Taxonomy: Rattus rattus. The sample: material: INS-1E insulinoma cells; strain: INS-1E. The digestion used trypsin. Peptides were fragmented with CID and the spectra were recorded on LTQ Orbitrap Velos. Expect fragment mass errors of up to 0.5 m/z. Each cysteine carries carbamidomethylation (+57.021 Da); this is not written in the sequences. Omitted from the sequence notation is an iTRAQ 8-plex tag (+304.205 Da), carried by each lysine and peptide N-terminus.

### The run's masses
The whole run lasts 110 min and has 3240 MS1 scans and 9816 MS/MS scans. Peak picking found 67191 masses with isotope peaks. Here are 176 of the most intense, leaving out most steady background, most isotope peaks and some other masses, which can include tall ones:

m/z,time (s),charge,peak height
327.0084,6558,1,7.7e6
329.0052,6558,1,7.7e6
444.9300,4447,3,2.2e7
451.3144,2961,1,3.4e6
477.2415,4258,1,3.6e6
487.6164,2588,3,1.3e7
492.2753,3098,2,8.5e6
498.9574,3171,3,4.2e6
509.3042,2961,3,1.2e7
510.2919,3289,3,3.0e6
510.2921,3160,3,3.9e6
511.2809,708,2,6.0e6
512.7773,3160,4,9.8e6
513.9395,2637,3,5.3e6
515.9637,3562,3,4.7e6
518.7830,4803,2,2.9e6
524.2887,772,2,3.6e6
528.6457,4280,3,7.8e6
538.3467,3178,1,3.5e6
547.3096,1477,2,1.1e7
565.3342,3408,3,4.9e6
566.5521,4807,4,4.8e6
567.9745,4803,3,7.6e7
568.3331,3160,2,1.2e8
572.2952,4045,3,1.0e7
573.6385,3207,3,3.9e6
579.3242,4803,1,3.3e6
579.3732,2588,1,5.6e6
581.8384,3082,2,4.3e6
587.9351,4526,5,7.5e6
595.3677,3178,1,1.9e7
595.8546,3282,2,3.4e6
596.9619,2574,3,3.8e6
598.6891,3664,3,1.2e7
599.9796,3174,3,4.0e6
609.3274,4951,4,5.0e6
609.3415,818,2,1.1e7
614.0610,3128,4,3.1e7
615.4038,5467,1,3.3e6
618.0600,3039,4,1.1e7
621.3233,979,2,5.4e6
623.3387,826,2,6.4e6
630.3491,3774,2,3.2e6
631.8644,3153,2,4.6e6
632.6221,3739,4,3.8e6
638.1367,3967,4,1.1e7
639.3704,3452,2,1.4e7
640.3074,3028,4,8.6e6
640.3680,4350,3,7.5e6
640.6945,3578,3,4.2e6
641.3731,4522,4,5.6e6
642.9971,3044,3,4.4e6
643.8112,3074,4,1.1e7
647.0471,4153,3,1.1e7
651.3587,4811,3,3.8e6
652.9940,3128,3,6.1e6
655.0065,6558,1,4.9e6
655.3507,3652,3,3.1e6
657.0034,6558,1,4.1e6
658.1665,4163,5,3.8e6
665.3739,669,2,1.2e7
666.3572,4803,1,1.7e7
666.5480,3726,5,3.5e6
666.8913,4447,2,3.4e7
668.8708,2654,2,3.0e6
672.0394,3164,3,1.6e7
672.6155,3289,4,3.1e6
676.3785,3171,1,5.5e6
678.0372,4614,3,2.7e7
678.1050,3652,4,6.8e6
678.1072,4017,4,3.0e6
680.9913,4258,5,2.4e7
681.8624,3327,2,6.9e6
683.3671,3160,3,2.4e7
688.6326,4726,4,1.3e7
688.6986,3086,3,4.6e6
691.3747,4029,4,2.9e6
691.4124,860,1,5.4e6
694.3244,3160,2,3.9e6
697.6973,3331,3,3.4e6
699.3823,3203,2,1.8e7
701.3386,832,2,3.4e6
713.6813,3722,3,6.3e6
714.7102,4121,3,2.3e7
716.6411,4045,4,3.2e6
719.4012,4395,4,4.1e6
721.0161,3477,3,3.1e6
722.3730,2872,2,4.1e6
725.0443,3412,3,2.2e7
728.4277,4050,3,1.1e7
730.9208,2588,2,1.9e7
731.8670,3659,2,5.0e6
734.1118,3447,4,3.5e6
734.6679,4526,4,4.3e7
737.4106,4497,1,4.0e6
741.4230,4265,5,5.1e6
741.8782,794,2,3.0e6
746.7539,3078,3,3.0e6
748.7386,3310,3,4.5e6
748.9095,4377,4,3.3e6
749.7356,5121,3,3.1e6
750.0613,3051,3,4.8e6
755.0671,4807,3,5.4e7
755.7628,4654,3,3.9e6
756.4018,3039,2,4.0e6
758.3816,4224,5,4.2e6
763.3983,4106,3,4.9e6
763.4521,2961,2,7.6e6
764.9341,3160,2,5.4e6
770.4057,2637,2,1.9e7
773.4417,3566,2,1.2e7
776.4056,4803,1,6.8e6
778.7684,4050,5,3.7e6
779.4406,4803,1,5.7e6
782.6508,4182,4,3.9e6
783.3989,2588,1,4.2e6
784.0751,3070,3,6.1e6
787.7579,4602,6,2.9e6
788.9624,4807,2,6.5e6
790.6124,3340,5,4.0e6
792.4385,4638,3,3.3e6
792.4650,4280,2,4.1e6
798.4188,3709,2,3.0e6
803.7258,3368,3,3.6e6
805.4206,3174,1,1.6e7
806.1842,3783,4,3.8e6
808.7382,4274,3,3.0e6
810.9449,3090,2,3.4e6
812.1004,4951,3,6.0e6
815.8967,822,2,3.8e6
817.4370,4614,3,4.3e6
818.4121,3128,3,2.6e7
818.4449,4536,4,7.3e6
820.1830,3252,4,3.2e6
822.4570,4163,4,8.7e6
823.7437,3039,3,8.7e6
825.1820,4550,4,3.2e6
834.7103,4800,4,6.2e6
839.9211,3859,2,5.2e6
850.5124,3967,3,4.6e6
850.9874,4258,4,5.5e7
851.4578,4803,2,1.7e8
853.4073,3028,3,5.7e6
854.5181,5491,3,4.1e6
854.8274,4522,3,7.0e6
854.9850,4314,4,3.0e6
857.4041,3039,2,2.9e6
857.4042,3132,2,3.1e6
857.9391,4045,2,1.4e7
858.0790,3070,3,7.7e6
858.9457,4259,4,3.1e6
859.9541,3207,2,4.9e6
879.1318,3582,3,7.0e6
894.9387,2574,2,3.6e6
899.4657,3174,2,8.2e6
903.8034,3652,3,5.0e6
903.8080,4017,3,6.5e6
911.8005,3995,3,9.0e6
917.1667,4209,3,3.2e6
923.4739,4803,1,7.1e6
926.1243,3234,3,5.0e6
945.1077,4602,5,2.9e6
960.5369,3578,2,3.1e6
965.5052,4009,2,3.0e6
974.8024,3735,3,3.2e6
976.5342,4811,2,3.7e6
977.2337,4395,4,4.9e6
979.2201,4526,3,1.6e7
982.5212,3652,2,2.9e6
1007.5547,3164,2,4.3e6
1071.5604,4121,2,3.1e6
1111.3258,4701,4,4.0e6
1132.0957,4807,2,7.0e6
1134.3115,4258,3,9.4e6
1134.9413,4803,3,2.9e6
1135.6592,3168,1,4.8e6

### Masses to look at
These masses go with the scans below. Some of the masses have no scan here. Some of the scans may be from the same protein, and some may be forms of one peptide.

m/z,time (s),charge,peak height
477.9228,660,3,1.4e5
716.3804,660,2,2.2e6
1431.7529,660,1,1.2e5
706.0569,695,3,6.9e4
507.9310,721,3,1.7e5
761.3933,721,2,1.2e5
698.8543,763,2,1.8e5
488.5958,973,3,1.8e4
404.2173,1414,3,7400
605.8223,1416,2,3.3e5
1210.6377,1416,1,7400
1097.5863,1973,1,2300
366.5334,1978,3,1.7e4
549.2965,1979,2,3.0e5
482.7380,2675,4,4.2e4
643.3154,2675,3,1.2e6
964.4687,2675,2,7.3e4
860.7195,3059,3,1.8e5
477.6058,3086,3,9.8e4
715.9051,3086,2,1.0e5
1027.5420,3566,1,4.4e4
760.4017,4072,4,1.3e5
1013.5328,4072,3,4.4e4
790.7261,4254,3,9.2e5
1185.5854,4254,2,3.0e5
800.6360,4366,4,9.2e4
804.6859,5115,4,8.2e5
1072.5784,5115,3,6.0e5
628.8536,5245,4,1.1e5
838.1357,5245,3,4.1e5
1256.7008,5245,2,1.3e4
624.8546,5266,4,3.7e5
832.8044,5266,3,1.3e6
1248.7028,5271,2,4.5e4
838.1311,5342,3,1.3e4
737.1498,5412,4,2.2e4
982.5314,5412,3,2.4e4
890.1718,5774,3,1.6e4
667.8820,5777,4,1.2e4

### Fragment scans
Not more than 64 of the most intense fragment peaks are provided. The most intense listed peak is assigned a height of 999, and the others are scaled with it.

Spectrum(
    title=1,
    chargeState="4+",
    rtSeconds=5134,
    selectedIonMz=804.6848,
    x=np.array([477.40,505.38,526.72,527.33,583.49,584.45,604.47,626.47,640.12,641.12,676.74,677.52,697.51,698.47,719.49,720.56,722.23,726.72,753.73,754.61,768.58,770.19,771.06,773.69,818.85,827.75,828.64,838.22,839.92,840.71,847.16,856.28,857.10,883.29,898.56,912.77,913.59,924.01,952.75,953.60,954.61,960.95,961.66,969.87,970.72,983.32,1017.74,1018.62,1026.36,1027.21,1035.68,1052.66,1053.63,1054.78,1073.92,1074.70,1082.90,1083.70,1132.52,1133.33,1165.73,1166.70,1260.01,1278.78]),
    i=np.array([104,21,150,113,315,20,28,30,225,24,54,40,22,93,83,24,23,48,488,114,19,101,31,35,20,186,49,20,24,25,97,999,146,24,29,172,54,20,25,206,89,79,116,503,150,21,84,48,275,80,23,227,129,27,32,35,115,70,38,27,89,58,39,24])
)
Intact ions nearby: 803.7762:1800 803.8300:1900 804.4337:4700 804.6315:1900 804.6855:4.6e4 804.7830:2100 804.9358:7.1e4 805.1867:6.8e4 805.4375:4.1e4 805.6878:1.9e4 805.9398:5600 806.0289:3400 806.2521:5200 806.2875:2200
Candidate: SIVDAYVLLNLGDSVTTDHISPAGNIAR 99%
Protein: Cytoplasmic aconitate hydratase (Aco1, Q63270, Rattus norvegicus)
Peak assignments: 477.40 a2 or b6^2+ | 505.38 b2 | 583.49 y6-18 or b8^2+ | 604.47 b3 | 640.12 b9^2+ | 698.47 y7 | 719.49 b4 | 720.56 b4 iso1 | 726.72 y14^2+ | 753.73 b11^2+ | 770.19 y15^2+ | 827.75 y16^2+ | 847.16 y17-18^2+ | 856.28 y17^2+ | 883.29 b14^2+ | 898.56 y9 | 912.77 y18^2+ | 953.60 b6 | 954.61 b6 iso1 | 969.87 y19^2+ | 983.32 b16^2+ | 1026.36 y20^2+ | 1035.68 y10 | 1052.66 b7 | 1053.63 b7 iso1 | 1082.90 y21^2+ | 1165.73 b8 | 1166.70 b8 iso1 | 1278.78 b9

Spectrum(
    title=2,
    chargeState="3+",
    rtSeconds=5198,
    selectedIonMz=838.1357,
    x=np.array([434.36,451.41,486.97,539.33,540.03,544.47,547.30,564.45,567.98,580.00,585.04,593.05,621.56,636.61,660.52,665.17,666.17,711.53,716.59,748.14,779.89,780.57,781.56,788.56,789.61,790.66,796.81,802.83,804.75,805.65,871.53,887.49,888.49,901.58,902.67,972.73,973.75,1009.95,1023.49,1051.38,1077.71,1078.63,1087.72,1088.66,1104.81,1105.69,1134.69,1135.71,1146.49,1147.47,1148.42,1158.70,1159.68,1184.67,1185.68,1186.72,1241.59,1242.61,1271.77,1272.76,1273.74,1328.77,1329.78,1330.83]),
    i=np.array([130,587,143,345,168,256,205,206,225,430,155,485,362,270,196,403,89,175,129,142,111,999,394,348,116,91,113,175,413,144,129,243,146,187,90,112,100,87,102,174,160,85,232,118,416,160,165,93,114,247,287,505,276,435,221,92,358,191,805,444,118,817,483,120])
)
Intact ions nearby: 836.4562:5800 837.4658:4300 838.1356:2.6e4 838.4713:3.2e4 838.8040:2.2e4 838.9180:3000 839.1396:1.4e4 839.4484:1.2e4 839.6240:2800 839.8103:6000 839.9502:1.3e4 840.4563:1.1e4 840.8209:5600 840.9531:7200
Candidate: ELLQLADALGPSICM[Dioxidation]LK 90%
Protein: Uridine 5'-monophosphate synthase (Umps, A0ABK0M2N2, Rattus norvegicus)
Peak assignments: 434.36 b1 or y1-17 | 451.41 y1 | 544.47 y6^2+ or b7^2+ | 547.30 b2 | 564.45 y2 | 580.00 b8^2+ | 593.05 y7^2+ | 621.56 y8^2+ | 636.61 b9^2+ | 660.52 b3 | 665.17 b10^2+ | 748.14 b12-18^2+ | 788.56 b4 | 789.61 b4 iso1 | 804.75 b13-18^2+ | 887.49 y4 | 888.49 y4 iso1 | 901.58 b5 | 902.67 b5 iso1 | 972.73 b6 | 1087.72 b7 or y6 | 1158.70 b8 | 1159.68 b8 iso1 | 1184.67 y7 | 1185.68 y7 iso1 | 1241.59 y8 | 1242.61 y8 iso1 | 1271.77 b9 | 1272.76 b9 iso1 | 1328.77 b10 | 1329.78 b10 iso1

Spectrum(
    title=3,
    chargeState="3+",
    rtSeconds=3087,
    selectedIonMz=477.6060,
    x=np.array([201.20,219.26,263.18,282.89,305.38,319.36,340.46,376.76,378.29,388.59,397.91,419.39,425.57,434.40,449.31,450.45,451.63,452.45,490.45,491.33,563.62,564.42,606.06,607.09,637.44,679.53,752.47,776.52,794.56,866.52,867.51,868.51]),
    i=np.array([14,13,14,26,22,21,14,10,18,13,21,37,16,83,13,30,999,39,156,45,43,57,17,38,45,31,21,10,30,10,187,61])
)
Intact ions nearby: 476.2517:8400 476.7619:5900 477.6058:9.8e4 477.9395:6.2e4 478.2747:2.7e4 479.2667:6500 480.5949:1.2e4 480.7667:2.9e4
Candidate: NAFDDLK 99%
Protein: Leucine-rich repeat-containing protein 4B (Lrrc4b, P0CC10, Rattus norvegicus)
Peak assignments: 282.89 y2^2+ | 397.91 y4^2+ | 419.39 b1 | 434.40 b5^2+ or y1-17 | 451.63 y1 | 452.45 y1 iso1 | 490.45 b2 | 491.33 b2 iso1 | 564.42 y2 | 637.44 b3 | 679.53 y3 | 752.47 b4 | 794.56 y4 | 867.51 b5 | 868.51 b5 iso1

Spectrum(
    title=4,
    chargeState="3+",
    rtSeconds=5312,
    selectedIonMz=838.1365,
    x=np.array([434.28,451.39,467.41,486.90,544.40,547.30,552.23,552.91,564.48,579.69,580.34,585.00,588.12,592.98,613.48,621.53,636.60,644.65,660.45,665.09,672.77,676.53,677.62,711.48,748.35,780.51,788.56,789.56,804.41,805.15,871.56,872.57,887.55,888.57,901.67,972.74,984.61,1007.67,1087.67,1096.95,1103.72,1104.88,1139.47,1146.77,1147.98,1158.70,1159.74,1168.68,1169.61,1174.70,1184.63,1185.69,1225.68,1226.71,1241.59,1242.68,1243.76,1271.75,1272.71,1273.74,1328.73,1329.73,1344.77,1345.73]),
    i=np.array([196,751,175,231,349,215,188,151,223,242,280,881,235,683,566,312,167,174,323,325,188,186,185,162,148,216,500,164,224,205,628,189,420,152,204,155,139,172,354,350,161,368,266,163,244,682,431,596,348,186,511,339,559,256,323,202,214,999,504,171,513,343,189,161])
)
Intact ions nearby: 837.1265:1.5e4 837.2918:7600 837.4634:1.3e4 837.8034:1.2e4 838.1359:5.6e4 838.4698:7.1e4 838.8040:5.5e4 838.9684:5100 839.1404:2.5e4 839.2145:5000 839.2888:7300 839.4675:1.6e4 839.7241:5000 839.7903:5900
Same precursor as scan 2, but 2 min later. A modification may sit on another residue here, which would move the fragments between the two sites. The peaks in common include scan 2's b10, b10^2+, y1, y2, y7, y7^2+, y8 and y8^2+.
Candidate: ELLQLADALGP[Oxidation]SICM[Oxidation]LK 70%; alternatively something unlisted 30%
Protein: Uridine 5'-monophosphate synthase (Umps, A0ABK0M2N2, Rattus norvegicus), if the peptide is right
Peak assignments: 434.28 b1 | 451.39 y1 | 547.30 b2 | 564.48 y2 | 592.98 y7^2+ | 621.53 y8^2+ | 636.60 b9^2+ | 660.45 b3 | 665.09 b10^2+ | 711.48 y3 | 788.56 b4 | 789.56 b4 iso1 | 871.56 y4 | 872.57 y4 iso1 | 901.67 b5 or b14^2+ | 972.74 b6 | 984.61 y5 | 1087.67 b7 | 1158.70 b8 | 1159.74 b8 iso1 | 1184.63 y7 | 1185.69 y7 iso1 | 1241.59 y8 | 1242.68 y8 iso1 | 1271.75 b9 | 1272.71 b9 iso1 | 1328.73 b10 | 1329.73 b10 iso1

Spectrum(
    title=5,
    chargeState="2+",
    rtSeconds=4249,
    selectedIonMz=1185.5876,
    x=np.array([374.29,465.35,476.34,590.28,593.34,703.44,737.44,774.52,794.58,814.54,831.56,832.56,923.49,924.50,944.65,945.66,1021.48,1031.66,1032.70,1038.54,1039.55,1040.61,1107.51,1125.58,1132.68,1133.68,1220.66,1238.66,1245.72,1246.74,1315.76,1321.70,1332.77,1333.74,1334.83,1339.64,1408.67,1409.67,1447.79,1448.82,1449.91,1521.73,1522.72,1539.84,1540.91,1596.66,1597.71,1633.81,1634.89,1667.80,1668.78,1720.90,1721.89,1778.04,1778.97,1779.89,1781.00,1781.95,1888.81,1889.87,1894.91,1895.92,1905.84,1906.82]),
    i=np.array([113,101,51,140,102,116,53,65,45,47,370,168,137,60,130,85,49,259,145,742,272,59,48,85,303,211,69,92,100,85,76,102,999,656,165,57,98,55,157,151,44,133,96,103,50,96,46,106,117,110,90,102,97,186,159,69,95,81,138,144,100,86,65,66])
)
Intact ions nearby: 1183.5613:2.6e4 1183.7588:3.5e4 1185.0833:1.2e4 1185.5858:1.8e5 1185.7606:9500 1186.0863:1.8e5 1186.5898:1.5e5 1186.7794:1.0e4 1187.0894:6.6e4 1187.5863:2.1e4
Candidate: CQGSGEDSLTSLGALNFPGR 99%
Protein: Glucocorticoid receptor (Nr3c1, P06536, Rattus norvegicus)
Peak assignments: 465.35 b1 | 476.34 y4 | 590.28 y5 | 593.34 b2 | 703.44 y6 | 737.44 b4 | 774.52 y7 | 794.58 b5 | 814.54 y8-17 | 831.56 y8 | 832.56 y8 iso1 | 923.49 b6 | 924.50 b6 iso1 | 944.65 y9 | 945.66 y9 iso1 | 1021.48 b7-17 | 1031.66 y10 | 1032.70 y10 iso1 | 1038.54 b7 | 1039.55 b7 iso1 | 1107.51 b8-18 | 1125.58 b8 | 1132.68 y11 | 1133.68 y11 iso1 | 1220.66 b9-18 | 1238.66 b9 | 1245.72 y12 | 1246.74 y12 iso1 | 1315.76 y13-17 | 1321.70 b10-18 | 1332.77 y13 | 1333.74 y13 iso1 | 1339.64 b10 | 1408.67 b11-18 | 1447.79 y14 | 1448.82 y14 iso1 | 1521.73 b12-18 | 1539.84 b12 | 1540.91 b12 iso1 | 1633.81 y16 | 1634.89 y16 iso1 | 1667.80 b14 | 1668.78 b14 iso1 | 1720.90 y17 | 1721.89 y17 iso1 | 1778.04 y18 | 1778.97 y18 iso1 | 1781.00 b15 | 1781.95 b15 iso1 | 1894.91 b16 | 1895.92 b16 iso1

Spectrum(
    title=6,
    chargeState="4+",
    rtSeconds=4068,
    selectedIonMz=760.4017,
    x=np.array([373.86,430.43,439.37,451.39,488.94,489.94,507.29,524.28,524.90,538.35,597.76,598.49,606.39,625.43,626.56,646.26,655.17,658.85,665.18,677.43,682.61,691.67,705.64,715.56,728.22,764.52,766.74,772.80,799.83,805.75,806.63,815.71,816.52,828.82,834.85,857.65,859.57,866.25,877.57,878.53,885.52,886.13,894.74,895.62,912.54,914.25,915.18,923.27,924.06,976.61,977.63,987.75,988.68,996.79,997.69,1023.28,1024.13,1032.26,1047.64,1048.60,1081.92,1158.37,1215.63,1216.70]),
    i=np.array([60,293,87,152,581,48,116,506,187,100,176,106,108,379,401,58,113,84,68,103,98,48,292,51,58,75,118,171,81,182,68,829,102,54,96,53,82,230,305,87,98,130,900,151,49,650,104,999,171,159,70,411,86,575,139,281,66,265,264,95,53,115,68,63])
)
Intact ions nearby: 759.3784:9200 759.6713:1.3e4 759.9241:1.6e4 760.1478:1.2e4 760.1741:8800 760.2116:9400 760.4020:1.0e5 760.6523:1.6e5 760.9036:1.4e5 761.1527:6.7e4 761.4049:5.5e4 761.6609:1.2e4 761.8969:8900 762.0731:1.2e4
Candidate: SDVASLVAFGGTPYTDSDRAVSSK 99%
Protein: Kelch-like family member 26 (Klhl26, A0ABK0LIM8, Rattus norvegicus)
Peak assignments: 451.39 y1 | 488.94 b7^2+ | 507.29 b2 | 538.35 y2 | 606.39 b3 | 625.43 y3 | 626.56 b10^2+ | 677.43 b4 | 705.64 b12^2+ | 764.52 b5 | 815.71 y12^2+ | 859.57 b6-18 | 866.25 y13^2+ | 877.57 b6 | 878.53 b6 iso1 | 894.74 y14^2+ | 923.27 y15^2+ | 976.61 b7 | 977.63 b7 iso1 | 996.79 y16^2+ | 1032.26 y17^2+ | 1047.64 b8 | 1081.92 y18^2+ | 1158.37 b20^2+

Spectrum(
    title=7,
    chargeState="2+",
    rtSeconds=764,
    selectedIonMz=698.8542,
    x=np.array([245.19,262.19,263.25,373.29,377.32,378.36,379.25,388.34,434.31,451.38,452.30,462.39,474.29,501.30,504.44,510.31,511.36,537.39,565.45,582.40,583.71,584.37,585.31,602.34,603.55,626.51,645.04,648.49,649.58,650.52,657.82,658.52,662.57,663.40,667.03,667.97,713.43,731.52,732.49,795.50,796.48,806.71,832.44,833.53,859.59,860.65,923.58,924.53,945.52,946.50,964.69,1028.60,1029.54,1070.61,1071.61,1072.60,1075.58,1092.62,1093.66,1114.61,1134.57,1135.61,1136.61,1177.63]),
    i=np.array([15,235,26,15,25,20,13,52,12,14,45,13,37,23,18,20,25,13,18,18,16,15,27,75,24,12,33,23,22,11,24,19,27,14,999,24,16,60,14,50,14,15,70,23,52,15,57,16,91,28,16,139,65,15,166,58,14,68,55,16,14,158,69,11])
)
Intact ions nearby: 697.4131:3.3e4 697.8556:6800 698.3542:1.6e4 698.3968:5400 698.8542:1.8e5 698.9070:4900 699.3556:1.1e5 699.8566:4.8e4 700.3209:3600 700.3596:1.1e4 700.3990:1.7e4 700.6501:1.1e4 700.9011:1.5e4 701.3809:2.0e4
Candidate: M[Oxidation]ITEQPDSR 99%
Protein: Nucleolysin TIAR (Tial1, A0A9K3Y710, Rattus norvegicus)
Peak assignments: 262.19 y2 | 377.32 y3 | 452.30 b1 | 474.29 y4 | 585.31 y5-17 | 602.34 y5 | 648.49 b3-18 | 731.52 y6 | 732.49 y6 iso1 | 795.50 b4 | 796.48 b4 iso1 | 832.44 y7 | 833.53 y7 iso1 | 923.58 b5 | 924.53 b5 iso1 | 945.52 y8 | 946.50 y8 iso1 | 1135.61 b7 | 1136.61 b7 iso1

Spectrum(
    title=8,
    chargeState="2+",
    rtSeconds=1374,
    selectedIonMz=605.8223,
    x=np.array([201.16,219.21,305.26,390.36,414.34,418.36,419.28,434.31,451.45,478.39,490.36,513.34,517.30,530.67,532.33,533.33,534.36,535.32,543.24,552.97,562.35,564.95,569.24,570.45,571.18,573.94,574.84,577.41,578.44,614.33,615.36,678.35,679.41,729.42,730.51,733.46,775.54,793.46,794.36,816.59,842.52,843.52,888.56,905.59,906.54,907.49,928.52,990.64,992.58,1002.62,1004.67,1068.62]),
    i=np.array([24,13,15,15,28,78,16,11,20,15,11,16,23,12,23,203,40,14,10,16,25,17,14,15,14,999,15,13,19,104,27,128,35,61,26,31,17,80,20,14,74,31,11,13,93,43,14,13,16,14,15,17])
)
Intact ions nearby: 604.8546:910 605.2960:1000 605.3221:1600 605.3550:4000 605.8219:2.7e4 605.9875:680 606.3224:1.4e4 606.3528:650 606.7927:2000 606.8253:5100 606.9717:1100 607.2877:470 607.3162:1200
Candidate: IDAEM[Oxidation]VGR 90%
Protein: Uridine 5'-monophosphate synthase (Umps, A0ABK0M2N2, Rattus norvegicus)
Peak assignments: 418.36 b1 | 419.28 b1 iso1 | 533.33 b2 | 534.36 b2 iso1 | 678.35 y6 | 679.41 y6 iso1 | 733.46 b4 | 793.46 y7 | 794.36 y7 iso1

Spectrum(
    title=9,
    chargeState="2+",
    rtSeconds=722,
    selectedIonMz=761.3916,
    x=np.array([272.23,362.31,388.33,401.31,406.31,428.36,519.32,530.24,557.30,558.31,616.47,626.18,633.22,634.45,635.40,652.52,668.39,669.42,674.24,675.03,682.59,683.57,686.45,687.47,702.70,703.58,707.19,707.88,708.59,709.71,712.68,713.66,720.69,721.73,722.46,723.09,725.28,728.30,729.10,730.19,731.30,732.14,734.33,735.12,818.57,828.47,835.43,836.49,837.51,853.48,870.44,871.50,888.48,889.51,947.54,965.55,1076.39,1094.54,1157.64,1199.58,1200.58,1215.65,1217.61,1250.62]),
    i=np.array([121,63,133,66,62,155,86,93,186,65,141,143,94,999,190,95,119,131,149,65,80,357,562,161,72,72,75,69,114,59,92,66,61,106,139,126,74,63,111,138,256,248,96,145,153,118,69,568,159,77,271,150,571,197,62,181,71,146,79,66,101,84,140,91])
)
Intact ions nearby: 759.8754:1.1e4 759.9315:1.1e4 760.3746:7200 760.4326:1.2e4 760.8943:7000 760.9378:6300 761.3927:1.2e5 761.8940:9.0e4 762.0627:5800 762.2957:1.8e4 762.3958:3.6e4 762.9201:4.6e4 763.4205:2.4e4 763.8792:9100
Candidate: TLDSDEERPR 99%
Protein: HIRA interacting protein 3 (Hirip3, E9PSX7, Rattus norvegicus)
Peak assignments: 272.23 y2 | 401.31 y6^2+ | 406.31 b1 | 428.36 y3 | 519.32 b2 | 557.30 y4 | 558.31 y4 iso1 | 616.47 b3-18 | 634.45 b3 | 635.40 b3 iso1 | 668.39 y5-18 | 669.42 y5-17 | 686.45 y5 | 687.47 y5 iso1 | 703.58 b4-18 | 818.57 b5-18 | 836.49 b5 | 837.51 b5 iso1 | 870.44 y7-18 | 888.48 y7 | 889.51 y7 iso1 | 947.54 b6-18 | 965.55 b6 | 1094.54 b7 | 1250.62 b8

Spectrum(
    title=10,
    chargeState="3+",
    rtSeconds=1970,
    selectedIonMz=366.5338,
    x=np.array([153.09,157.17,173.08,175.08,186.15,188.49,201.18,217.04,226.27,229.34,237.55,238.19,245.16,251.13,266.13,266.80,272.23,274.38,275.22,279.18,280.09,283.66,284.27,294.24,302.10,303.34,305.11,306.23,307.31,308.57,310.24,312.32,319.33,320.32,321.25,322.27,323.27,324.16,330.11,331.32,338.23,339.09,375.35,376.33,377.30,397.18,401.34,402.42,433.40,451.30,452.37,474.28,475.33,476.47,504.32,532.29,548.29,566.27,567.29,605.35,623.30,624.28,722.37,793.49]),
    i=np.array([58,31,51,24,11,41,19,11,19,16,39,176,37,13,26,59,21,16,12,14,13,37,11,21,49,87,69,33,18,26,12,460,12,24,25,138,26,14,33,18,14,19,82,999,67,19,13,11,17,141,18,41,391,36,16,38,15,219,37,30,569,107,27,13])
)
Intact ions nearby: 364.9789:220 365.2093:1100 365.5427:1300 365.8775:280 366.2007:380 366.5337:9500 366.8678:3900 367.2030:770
Candidate: AVGDEFR 99%
Protein: GDP-fucose protein O-fucosyltransferase 2 (Pofut2, D3ZUN5, Rattus norvegicus)
Peak assignments: 157.17 y1-18 | 175.08 y1 | 238.19 b2^2+ | 283.66 y4^2+ | 303.34 y5-18^2+ | 312.32 y5^2+ | 322.27 y2 | 376.33 b1 | 377.30 b1 iso1 | 451.30 y3 | 452.37 y3 iso1 | 475.33 b2 | 476.47 b2 iso1 | 532.29 b3 | 566.27 y4 | 567.29 y4 iso1 | 623.30 y5 | 624.28 y5 iso1 | 722.37 y6

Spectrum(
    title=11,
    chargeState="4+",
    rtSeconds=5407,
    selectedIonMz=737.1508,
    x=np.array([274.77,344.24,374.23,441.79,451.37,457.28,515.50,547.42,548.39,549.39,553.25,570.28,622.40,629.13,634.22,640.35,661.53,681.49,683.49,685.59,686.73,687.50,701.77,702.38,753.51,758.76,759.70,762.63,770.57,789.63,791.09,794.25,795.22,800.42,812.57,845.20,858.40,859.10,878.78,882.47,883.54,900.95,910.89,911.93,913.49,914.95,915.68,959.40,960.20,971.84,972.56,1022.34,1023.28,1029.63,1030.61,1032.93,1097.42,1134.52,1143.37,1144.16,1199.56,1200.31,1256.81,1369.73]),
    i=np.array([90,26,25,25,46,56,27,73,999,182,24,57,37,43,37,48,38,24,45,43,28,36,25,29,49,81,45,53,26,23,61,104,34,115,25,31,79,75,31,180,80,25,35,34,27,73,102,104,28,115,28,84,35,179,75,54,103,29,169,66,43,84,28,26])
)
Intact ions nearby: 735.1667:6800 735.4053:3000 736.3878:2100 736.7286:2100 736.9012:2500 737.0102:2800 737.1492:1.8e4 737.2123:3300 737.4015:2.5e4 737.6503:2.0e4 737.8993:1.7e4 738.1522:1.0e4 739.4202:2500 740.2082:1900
Candidate: TM[Oxidation]SIEFPEM[Oxidation]LAEIITNQIPK 99%
Protein: Glucocorticoid receptor (Nr3c1, P06536, Rattus norvegicus)
Peak assignments: 274.77 y2^2+ | 451.37 y1 | 548.39 y2 | 549.39 y2 iso1 | 553.25 b2 | 622.40 b3-18 | 640.35 b3 | 661.53 y3 | 753.51 b4 | 758.76 b10^2+ | 789.63 y4 | 794.25 b11^2+ | 858.40 b12^2+ | 882.47 b5 | 883.54 b5 iso1 | 914.95 b13^2+ | 959.40 y14^2+ | 971.84 b14^2+ | 1022.34 b15^2+ | 1029.63 b6 | 1030.61 b6 iso1 | 1097.42 y16^2+ | 1143.37 b17^2+

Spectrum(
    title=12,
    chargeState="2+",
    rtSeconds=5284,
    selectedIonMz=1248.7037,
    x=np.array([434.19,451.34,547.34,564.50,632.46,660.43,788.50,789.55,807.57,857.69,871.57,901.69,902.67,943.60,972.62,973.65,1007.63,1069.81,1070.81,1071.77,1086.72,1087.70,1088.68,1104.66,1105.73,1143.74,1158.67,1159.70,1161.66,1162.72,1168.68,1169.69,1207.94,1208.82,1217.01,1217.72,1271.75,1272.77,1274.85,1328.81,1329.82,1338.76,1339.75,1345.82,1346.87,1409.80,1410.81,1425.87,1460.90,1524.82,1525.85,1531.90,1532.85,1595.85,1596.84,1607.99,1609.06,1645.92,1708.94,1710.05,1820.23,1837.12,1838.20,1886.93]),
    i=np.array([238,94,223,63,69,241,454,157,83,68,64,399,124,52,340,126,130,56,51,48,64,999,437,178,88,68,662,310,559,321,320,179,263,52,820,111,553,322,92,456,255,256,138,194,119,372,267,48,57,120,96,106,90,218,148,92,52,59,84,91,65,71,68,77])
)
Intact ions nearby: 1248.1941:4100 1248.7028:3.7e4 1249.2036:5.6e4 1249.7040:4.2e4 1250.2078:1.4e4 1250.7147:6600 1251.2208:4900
Relative to scan 2, the neutral mass is about 15.99 Da lighter. Shared peaks include that scan's b4, b5, b6, b8, b9, b10, y1 and y2. Moved by the same mass: that scan's y4 to 871.57, y7 to 1168.68.
Candidate: ELLQLADALGPSICM[Oxidation]LK 99%
Protein: Uridine 5'-monophosphate synthase (Umps, A0ABK0M2N2, Rattus norvegicus)
Peak assignments: 434.19 b1 | 451.34 y1 | 547.34 b2 | 564.50 y2 | 632.46 a3 | 660.43 b3 | 788.50 b4 | 789.55 b4 iso1 | 871.57 y4 | 901.69 b5 | 902.67 b5 iso1 | 972.62 b6 | 973.65 b6 iso1 | 1069.81 b7-18 | 1087.70 b7 | 1088.68 b7 iso1 | 1158.67 b8 | 1159.70 b8 iso1 | 1168.68 y7 | 1169.69 y7 iso1 | 1271.75 b9 | 1272.77 b9 iso1 | 1328.81 b10 | 1329.82 b10 iso1 | 1338.76 y9 | 1339.75 y9 iso1 | 1409.80 y10 | 1410.81 y10 iso1 | 1425.87 b11 | 1524.82 y11 | 1525.85 y11 iso1 | 1595.85 y12 | 1596.84 y12 iso1 | 1607.99 b13-18 | 1708.94 y13 | 1710.05 y13 iso1 | 1837.12 y14 | 1838.20 y14 iso1

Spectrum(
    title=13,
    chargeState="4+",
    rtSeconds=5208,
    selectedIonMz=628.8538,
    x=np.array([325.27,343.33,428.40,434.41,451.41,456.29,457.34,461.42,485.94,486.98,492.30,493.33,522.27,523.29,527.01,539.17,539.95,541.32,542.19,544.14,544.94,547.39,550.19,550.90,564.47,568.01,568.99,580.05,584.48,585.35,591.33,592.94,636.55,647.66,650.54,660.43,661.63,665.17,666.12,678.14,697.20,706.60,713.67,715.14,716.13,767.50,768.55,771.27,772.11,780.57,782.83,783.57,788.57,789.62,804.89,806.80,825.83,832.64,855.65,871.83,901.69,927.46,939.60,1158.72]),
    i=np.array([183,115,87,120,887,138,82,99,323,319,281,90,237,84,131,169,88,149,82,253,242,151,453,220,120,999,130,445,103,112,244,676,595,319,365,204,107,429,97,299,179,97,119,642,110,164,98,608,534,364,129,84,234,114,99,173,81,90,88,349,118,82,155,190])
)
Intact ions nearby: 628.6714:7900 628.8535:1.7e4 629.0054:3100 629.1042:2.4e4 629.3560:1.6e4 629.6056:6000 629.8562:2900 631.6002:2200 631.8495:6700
Candidate: no reliable match

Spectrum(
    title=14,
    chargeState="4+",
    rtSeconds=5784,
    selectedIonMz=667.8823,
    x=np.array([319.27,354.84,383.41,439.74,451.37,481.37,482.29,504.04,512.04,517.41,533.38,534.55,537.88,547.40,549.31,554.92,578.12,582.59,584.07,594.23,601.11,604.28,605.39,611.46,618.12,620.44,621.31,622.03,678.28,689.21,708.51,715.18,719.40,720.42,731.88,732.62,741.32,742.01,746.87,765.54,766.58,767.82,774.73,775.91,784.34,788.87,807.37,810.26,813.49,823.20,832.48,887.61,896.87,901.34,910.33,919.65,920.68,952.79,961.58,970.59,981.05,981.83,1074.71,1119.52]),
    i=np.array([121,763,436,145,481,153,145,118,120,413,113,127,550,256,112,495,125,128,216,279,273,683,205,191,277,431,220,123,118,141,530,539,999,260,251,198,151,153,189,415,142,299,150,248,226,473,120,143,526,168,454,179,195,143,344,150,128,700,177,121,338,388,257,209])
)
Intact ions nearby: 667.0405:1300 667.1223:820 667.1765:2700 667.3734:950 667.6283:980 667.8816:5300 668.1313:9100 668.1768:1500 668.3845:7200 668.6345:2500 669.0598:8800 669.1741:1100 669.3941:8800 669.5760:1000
Candidate: DVTEVLILQLFSQIGPCK 99%
Protein: Nucleolysin TIAR (Tial1, A0A9K3Y710, Rattus norvegicus)
Peak assignments: 354.84 y3^2+ | 383.41 y4^2+ | 451.37 y1 | 504.04 y6^2+ | 547.40 y7^2+ | 611.46 y2 | 620.44 b3 | 621.31 b3 iso1 | 708.51 y3 | 715.18 b10^2+ | 765.54 y4 | 766.58 y4 iso1 | 788.87 b11^2+ | 823.20 b12-18^2+ | 832.48 b12^2+ | 952.79 b14^2+ | 961.58 b6 | 981.05 b15^2+ | 1074.71 b7

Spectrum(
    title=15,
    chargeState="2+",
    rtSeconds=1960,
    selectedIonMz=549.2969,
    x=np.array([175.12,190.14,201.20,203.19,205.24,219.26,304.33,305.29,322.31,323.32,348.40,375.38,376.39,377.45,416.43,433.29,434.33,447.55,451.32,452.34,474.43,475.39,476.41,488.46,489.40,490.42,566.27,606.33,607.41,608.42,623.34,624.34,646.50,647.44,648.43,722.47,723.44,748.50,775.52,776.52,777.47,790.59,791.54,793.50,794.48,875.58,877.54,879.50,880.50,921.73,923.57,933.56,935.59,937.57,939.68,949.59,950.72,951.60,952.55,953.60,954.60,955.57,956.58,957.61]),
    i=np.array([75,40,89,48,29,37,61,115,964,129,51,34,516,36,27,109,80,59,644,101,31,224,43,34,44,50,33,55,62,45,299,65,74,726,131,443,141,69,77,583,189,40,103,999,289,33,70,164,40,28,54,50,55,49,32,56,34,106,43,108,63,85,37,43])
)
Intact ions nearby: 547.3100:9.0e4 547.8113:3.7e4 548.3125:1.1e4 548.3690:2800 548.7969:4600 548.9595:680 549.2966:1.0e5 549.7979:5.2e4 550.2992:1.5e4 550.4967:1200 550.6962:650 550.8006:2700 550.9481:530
Same neutral mass as scan 10, in a different charge state and at about the same time. The peaks in common include that scan's b1, b2, y1, y2, y3, y4, y5 and y6.
Candidate: AVGDEFR 99%
Protein: GDP-fucose protein O-fucosyltransferase 2 (Pofut2, D3ZUN5, Rattus norvegicus)
Peak assignments: 175.12 y1 | 304.33 y2-18 | 305.29 y2-17 | 322.31 y2 | 348.40 a1 | 376.39 b1 | 377.45 b1 iso1 | 433.29 y3-18 | 447.55 a2 | 451.32 y3 | 452.34 y3 iso1 | 475.39 b2 | 476.41 b2 iso1 | 566.27 y4 | 606.33 y5-17 | 623.34 y5 | 624.34 y5 iso1 | 647.44 b4 | 648.43 b4 iso1 | 722.47 y6 | 723.44 y6 iso1 | 748.50 a5 | 776.52 b5 | 777.47 b5 iso1 | 923.57 b6

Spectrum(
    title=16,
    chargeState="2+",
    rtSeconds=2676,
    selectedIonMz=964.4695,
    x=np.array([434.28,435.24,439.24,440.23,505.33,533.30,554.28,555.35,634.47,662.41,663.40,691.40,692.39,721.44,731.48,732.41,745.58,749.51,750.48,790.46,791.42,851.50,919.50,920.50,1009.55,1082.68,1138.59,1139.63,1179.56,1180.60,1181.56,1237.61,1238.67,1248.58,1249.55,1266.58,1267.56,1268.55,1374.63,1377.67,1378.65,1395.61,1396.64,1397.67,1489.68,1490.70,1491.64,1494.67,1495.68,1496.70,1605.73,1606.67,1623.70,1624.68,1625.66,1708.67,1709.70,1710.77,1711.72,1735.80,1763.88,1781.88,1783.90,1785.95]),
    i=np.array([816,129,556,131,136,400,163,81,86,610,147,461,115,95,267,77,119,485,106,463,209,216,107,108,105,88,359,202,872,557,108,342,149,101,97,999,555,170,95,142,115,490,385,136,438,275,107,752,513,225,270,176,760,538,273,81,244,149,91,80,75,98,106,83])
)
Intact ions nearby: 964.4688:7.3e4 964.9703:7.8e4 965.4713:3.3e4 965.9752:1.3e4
Candidate: EVESPYEVHDYTR 99%
Protein: GRB10 interacting GYF protein 2 (Gigyf2, A0A096MKC0, Rattus norvegicus)
Peak assignments: 434.28 b1 | 435.24 b1 iso1 | 439.24 y3 | 440.23 y3 iso1 | 505.33 a2 | 533.30 b2 | 554.28 y4 | 634.47 a3 | 662.41 b3 | 663.40 b3 iso1 | 691.40 y5 | 692.39 y5 iso1 | 721.44 a4 | 731.48 b4-18 | 745.58 b10^2+ | 749.51 b4 | 750.48 b4 iso1 | 790.46 y6 | 791.42 y6 iso1 | 919.50 y7 | 1009.55 b6 | 1138.59 b7 | 1139.63 b7 iso1 | 1179.56 y9 | 1180.60 y9 iso1 | 1237.61 b8 | 1238.67 b8 iso1 | 1248.58 y10-18 | 1266.58 y10 | 1267.56 y10 iso1 | 1374.63 b9 | 1377.67 y11-18 | 1395.61 y11 | 1396.64 y11 iso1 | 1489.68 b10 | 1490.70 b10 iso1 | 1494.67 y12 | 1495.68 y12 iso1 | 1735.80 b12-18

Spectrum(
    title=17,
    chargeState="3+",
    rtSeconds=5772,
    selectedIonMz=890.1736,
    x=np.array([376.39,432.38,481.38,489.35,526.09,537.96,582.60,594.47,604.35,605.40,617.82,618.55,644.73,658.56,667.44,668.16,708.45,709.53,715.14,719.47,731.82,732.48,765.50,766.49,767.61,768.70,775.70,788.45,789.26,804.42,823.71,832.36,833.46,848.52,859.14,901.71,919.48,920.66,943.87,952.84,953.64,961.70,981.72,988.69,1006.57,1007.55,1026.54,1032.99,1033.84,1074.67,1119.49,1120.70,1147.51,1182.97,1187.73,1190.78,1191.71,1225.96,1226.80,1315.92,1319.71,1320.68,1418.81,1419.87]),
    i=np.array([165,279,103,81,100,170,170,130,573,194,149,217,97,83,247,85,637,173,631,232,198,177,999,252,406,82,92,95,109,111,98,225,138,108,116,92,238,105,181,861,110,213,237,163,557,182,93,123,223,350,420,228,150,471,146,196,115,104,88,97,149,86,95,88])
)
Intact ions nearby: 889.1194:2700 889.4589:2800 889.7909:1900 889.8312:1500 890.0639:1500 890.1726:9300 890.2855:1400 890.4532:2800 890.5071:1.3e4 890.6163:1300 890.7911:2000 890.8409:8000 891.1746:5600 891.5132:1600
Same neutral mass as scan 14, in a different charge state and at about the same time. Recurring here: scan 14's b6, b7, b10^2+, b11^2+, b12^2+, b14^2+, y3 and y4.
Candidate: DVTEVLILQLFSQIGPCK 90%
Protein: Nucleolysin TIAR (Tial1, A0A9K3Y710, Rattus norvegicus)
Peak assignments: 658.56 b9^2+ | 708.45 y3 | 709.53 y3 iso1 | 715.14 b10^2+ | 765.50 y4 | 766.49 y4 iso1 | 788.45 b11^2+ | 832.36 b12^2+ | 848.52 b5 | 952.84 b14^2+ | 961.70 b6 | 1006.57 y6 | 1007.55 y6 iso1 | 1074.67 b7 | 1187.73 b8 | 1315.92 b9

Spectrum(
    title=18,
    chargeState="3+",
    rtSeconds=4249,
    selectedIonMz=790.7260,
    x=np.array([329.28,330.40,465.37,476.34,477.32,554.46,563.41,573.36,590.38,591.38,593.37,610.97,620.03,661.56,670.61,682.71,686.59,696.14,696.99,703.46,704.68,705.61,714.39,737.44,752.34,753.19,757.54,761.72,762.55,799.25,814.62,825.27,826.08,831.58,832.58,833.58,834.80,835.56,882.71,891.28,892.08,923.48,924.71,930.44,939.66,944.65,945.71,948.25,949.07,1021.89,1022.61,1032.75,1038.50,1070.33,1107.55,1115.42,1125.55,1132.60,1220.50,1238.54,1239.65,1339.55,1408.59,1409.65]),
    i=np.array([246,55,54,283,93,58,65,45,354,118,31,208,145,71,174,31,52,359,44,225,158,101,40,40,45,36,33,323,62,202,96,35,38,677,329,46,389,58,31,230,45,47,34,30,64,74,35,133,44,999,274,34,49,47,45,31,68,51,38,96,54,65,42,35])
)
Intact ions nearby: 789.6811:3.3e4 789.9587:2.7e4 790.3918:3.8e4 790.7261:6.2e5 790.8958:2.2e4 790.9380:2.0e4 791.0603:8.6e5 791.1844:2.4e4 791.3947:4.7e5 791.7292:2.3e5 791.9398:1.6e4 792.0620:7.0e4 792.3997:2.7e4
The same neutral mass as scan 5, in a different charge state and at about the same time. The peaks in common include scan 5's b8, b9, b10, y4, y5, y6, y8 and y11.
Candidate: CQGSGEDSLTSLGALNFPGR 99%
Protein: Glucocorticoid receptor (Nr3c1, P06536, Rattus norvegicus)
Peak assignments: 329.28 y3 | 465.37 b1 | 476.34 y4 | 477.32 y4 iso1 | 573.36 y5-17 | 590.38 y5 | 591.38 y5 iso1 | 593.37 b2 | 620.03 b9^2+ | 670.61 b10^2+ | 703.46 y6 | 737.44 b4 | 757.54 y7-17 | 761.72 b12-18^2+ | 799.25 b13^2+ | 831.58 y8 | 832.58 y8 iso1 | 834.80 b14^2+ | 891.28 b15^2+ | 923.48 b6 | 948.25 b16^2+ | 1021.89 b17^2+ | 1038.50 b7 | 1070.33 b18^2+ | 1107.55 b8-18 | 1125.55 b8 | 1132.60 y11 | 1238.54 b9 | 1239.65 b9 iso1 | 1339.55 b10

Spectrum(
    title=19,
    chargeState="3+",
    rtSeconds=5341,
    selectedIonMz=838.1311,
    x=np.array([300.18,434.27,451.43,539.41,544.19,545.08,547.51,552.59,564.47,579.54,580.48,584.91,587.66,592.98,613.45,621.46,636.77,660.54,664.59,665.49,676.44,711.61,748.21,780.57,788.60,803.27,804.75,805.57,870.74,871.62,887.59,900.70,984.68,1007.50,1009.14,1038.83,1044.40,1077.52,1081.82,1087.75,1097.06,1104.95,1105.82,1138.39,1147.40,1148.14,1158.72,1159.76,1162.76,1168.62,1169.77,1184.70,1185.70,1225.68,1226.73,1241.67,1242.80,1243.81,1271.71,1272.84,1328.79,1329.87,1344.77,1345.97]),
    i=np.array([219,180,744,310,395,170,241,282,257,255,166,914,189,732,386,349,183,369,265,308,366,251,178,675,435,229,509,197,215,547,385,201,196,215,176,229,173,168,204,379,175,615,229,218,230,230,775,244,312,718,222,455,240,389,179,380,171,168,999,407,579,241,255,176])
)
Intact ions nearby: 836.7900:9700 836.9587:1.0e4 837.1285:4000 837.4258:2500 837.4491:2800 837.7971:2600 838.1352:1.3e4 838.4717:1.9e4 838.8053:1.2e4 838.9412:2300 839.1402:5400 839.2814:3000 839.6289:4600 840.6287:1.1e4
The same precursor as scan 2, but 2 min later. Shared peaks include scan 2's b10, y1, y2, y4, y7, y7^2+, y8 and y8^2+.
Candidate: ELLQLADALGPSICM[Dioxidation]LK 90%
Protein: Uridine 5'-monophosphate synthase (Umps, A0ABK0M2N2, Rattus norvegicus)
Peak assignments: 434.27 b1 | 451.43 y1 | 547.51 b2 or y2-17 | 564.47 y2 | 592.98 y7^2+ | 621.46 y8^2+ | 636.77 b9^2+ | 660.54 b3 | 748.21 b12-18^2+ | 788.60 b4 | 804.75 b13-18^2+ | 887.59 y4 | 1087.75 b7 or y6 | 1158.72 b8 | 1159.76 b8 iso1 | 1184.70 y7 | 1185.70 y7 iso1 | 1241.67 y8 | 1242.80 y8 iso1 | 1271.71 b9 | 1272.84 b9 iso1 | 1328.79 b10 | 1329.87 b10 iso1

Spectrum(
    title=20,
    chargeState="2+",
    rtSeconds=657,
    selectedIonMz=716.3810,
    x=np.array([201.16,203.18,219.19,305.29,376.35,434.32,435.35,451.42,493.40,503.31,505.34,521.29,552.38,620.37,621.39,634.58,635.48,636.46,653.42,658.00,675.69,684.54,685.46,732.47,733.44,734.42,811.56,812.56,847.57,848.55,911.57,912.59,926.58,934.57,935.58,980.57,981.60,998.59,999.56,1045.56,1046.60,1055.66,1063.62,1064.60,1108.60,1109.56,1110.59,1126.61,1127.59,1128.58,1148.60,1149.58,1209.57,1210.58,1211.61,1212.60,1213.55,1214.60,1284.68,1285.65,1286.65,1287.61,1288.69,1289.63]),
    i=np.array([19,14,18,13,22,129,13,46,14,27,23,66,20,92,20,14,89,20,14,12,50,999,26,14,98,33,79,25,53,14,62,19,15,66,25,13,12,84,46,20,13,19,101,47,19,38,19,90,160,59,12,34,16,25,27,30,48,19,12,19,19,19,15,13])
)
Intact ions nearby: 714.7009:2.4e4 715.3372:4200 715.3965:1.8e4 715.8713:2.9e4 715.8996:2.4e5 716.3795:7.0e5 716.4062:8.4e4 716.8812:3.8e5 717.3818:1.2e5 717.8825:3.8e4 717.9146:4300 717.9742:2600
Candidate: ESPDM[Oxidation]TK 90%
Protein: Nucleolysin TIAR (Tial1, A0A9K3Y710, Rattus norvegicus)
Peak assignments: 434.32 b1 | 435.35 b1 iso1 | 451.42 y1 | 503.31 b2-18 | 521.29 b2 | 552.38 y2 | 733.44 b4 | 734.42 b4 iso1 | 911.57 y5 | 912.59 y5 iso1 | 998.59 y6 | 999.56 y6 iso1

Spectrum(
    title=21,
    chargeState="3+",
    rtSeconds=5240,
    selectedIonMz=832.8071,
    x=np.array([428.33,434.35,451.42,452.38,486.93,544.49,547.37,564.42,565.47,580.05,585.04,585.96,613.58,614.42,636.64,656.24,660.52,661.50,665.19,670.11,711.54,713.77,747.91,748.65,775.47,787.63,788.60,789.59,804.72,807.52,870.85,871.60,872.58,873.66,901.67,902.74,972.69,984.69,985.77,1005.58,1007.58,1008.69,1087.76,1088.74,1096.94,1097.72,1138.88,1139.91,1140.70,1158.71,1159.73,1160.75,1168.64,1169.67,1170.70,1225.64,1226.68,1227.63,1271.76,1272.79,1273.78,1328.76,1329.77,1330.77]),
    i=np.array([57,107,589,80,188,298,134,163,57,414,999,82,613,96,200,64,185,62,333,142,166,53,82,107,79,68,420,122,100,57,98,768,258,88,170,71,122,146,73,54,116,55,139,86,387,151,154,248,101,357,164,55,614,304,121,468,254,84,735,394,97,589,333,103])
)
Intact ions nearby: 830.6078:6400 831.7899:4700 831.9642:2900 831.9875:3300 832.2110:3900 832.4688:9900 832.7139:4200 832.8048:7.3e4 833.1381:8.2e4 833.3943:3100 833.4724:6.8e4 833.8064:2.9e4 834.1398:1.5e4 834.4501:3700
Same neutral mass as scan 12, at another charge. Recurring here: scan 12's b7, b8, b9, b10, y1, y2, y4 and y7.
Candidate: ELLQLADALGPSICM[Oxidation]LK 99%
Protein: Uridine 5'-monophosphate synthase (Umps, A0ABK0M2N2, Rattus norvegicus)
Peak assignments: 434.35 b1 | 451.42 y1 | 452.38 y1 iso1 | 486.93 b6^2+ | 547.37 b2 | 564.42 y2 | 565.47 y2 iso1 | 580.05 b8^2+ | 585.04 y7^2+ | 613.58 y8^2+ | 636.64 b9^2+ | 660.52 b3 | 661.50 b3 iso1 | 665.19 b10^2+ | 670.11 y9^2+ | 711.54 y3 | 713.77 b11^2+ | 788.60 b4 | 789.59 b4 iso1 | 804.72 b13-18^2+ | 871.60 y4 | 872.58 y4 iso1 | 901.67 b5 | 902.74 b5 iso1 | 972.69 b6 | 984.69 y5 | 985.77 y5 iso1 | 1087.76 b7 | 1088.74 b7 iso1 | 1158.71 b8 | 1159.73 b8 iso1 | 1168.64 y7 | 1169.67 y7 iso1 | 1225.64 y8 | 1226.68 y8 iso1 | 1271.76 b9 | 1272.79 b9 iso1 | 1328.76 b10 | 1329.77 b10 iso1

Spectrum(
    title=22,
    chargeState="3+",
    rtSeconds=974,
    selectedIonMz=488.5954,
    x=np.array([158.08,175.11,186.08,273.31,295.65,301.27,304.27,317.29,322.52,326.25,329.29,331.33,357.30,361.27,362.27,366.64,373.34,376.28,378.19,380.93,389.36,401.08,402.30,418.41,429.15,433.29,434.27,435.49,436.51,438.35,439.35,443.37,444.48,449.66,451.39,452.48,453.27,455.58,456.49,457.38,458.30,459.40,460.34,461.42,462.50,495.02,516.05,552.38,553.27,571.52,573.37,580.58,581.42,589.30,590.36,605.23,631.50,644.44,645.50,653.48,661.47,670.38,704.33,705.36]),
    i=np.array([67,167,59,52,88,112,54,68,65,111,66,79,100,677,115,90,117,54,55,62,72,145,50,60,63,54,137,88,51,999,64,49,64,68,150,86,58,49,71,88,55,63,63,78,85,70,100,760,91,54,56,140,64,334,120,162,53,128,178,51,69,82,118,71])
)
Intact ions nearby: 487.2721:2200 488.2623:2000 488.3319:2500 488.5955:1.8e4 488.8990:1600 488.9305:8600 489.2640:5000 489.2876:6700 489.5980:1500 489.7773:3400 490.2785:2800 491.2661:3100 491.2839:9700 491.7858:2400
Candidate: ERAVDIDGER 99%
Protein: small monomeric GTPase (Rab33b, A6JV69, Rattus norvegicus)
Peak assignments: 158.08 y1-17 | 175.11 y1 | 295.65 b2^2+ or y5^2+ | 304.27 y2 | 361.27 y3 | 362.27 y3 iso1 | 434.27 b1 | 438.35 b5^2+ | 516.05 y9^2+ | 552.38 b7^2+ | 573.37 b2-17 | 589.30 y5 | 644.44 b3-17 | 645.50 b9^2+ | 661.47 b3 | 704.33 y6 | 705.36 y6 iso1

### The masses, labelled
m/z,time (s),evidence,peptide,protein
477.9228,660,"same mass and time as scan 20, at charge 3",ESPDM[Oxidation]TK,Tial1
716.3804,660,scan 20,ESPDM[Oxidation]TK,Tial1
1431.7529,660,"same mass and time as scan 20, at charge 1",ESPDM[Oxidation]TK,Tial1
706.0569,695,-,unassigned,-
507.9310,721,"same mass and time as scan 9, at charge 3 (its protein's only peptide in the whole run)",TLDSDEERPR,Hirip3 (rests on one peptide)
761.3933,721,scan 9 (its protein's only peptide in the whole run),TLDSDEERPR,Hirip3 (rests on one peptide)
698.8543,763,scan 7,M[Oxidation]ITEQPDSR,Tial1
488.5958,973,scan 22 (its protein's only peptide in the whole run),ERAVDIDGER,Rab33b (rests on one peptide)
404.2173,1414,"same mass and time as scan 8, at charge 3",IDAEM[Oxidation]VGR,Umps
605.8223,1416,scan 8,IDAEM[Oxidation]VGR,Umps
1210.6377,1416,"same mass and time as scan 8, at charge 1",IDAEM[Oxidation]VGR,Umps
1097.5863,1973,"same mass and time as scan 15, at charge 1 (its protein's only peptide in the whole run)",AVGDEFR,Pofut2 (rests on one peptide)
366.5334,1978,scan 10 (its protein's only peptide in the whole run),AVGDEFR,Pofut2 (rests on one peptide)
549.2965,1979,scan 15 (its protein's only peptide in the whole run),AVGDEFR,Pofut2 (rests on one peptide)
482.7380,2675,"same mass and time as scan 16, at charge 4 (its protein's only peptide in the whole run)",EVESPYEVHDYTR,Gigyf2 (rests on one peptide)
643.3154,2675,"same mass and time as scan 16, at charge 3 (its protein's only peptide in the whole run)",EVESPYEVHDYTR,Gigyf2 (rests on one peptide)
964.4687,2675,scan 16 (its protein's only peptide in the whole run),EVESPYEVHDYTR,Gigyf2 (rests on one peptide)
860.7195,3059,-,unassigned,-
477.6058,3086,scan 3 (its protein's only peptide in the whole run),NAFDDLK,Lrrc4b (rests on one peptide)
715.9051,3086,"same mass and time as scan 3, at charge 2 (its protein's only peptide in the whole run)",NAFDDLK,Lrrc4b (rests on one peptide)
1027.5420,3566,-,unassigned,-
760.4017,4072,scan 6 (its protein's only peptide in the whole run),SDVASLVAFGGTPYTDSDRAVSSK,Klhl26 (rests on one peptide)
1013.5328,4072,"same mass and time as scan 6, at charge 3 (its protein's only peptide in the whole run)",SDVASLVAFGGTPYTDSDRAVSSK,Klhl26 (rests on one peptide)
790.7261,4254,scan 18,CQGSGEDSLTSLGALNFPGR,Nr3c1
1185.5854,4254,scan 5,CQGSGEDSLTSLGALNFPGR,Nr3c1
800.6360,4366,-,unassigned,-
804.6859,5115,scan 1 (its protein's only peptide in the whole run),SIVDAYVLLNLGDSVTTDHISPAGNIAR,Aco1 (rests on one peptide)
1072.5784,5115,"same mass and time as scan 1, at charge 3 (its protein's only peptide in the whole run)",SIVDAYVLLNLGDSVTTDHISPAGNIAR,Aco1 (rests on one peptide)
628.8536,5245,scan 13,unassigned,-
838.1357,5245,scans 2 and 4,ELLQLADALGPSICM[Dioxidation]LK,Umps
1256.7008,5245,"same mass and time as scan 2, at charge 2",ELLQLADALGPSICM[Dioxidation]LK,Umps
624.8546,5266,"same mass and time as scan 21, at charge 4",ELLQLADALGPSICM[Oxidation]LK,Umps
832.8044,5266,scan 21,ELLQLADALGPSICM[Oxidation]LK,Umps
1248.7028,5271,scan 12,ELLQLADALGPSICM[Oxidation]LK,Umps
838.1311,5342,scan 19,ELLQLADALGPSICM[Dioxidation]LK,Umps
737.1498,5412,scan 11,TM[Oxidation]SIEFPEM[Oxidation]LAEIITNQIPK,Nr3c1
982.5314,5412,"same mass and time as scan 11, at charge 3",TM[Oxidation]SIEFPEM[Oxidation]LAEIITNQIPK,Nr3c1
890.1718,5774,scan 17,DVTEVLILQLFSQIGPCK,Tial1
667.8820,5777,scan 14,DVTEVLILQLFSQIGPCK,Tial1

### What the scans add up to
- Scans 2, 8, 12, 19 and 21: 2 peptides of Uridine 5'-monophosphate synthase (Umps, A0ABK0M2N2, Rattus norvegicus). These scans cover residues 189-196 and 265-281 of its 494 residues. Scan 4 may belong here too.
- Scans 5, 11 and 18: 2 peptides of Glucocorticoid receptor (Nr3c1, P06536, Rattus norvegicus). These scans cover residues 387-406 and 762-781 of its 795 residues.
- Scans 7, 14, 17 and 20: 3 peptides of Nucleolysin TIAR (Tial1, A0A9K3Y710, Rattus norvegicus). These scans cover residues 19-36, 40-48 and 294-300 of its 392 residues.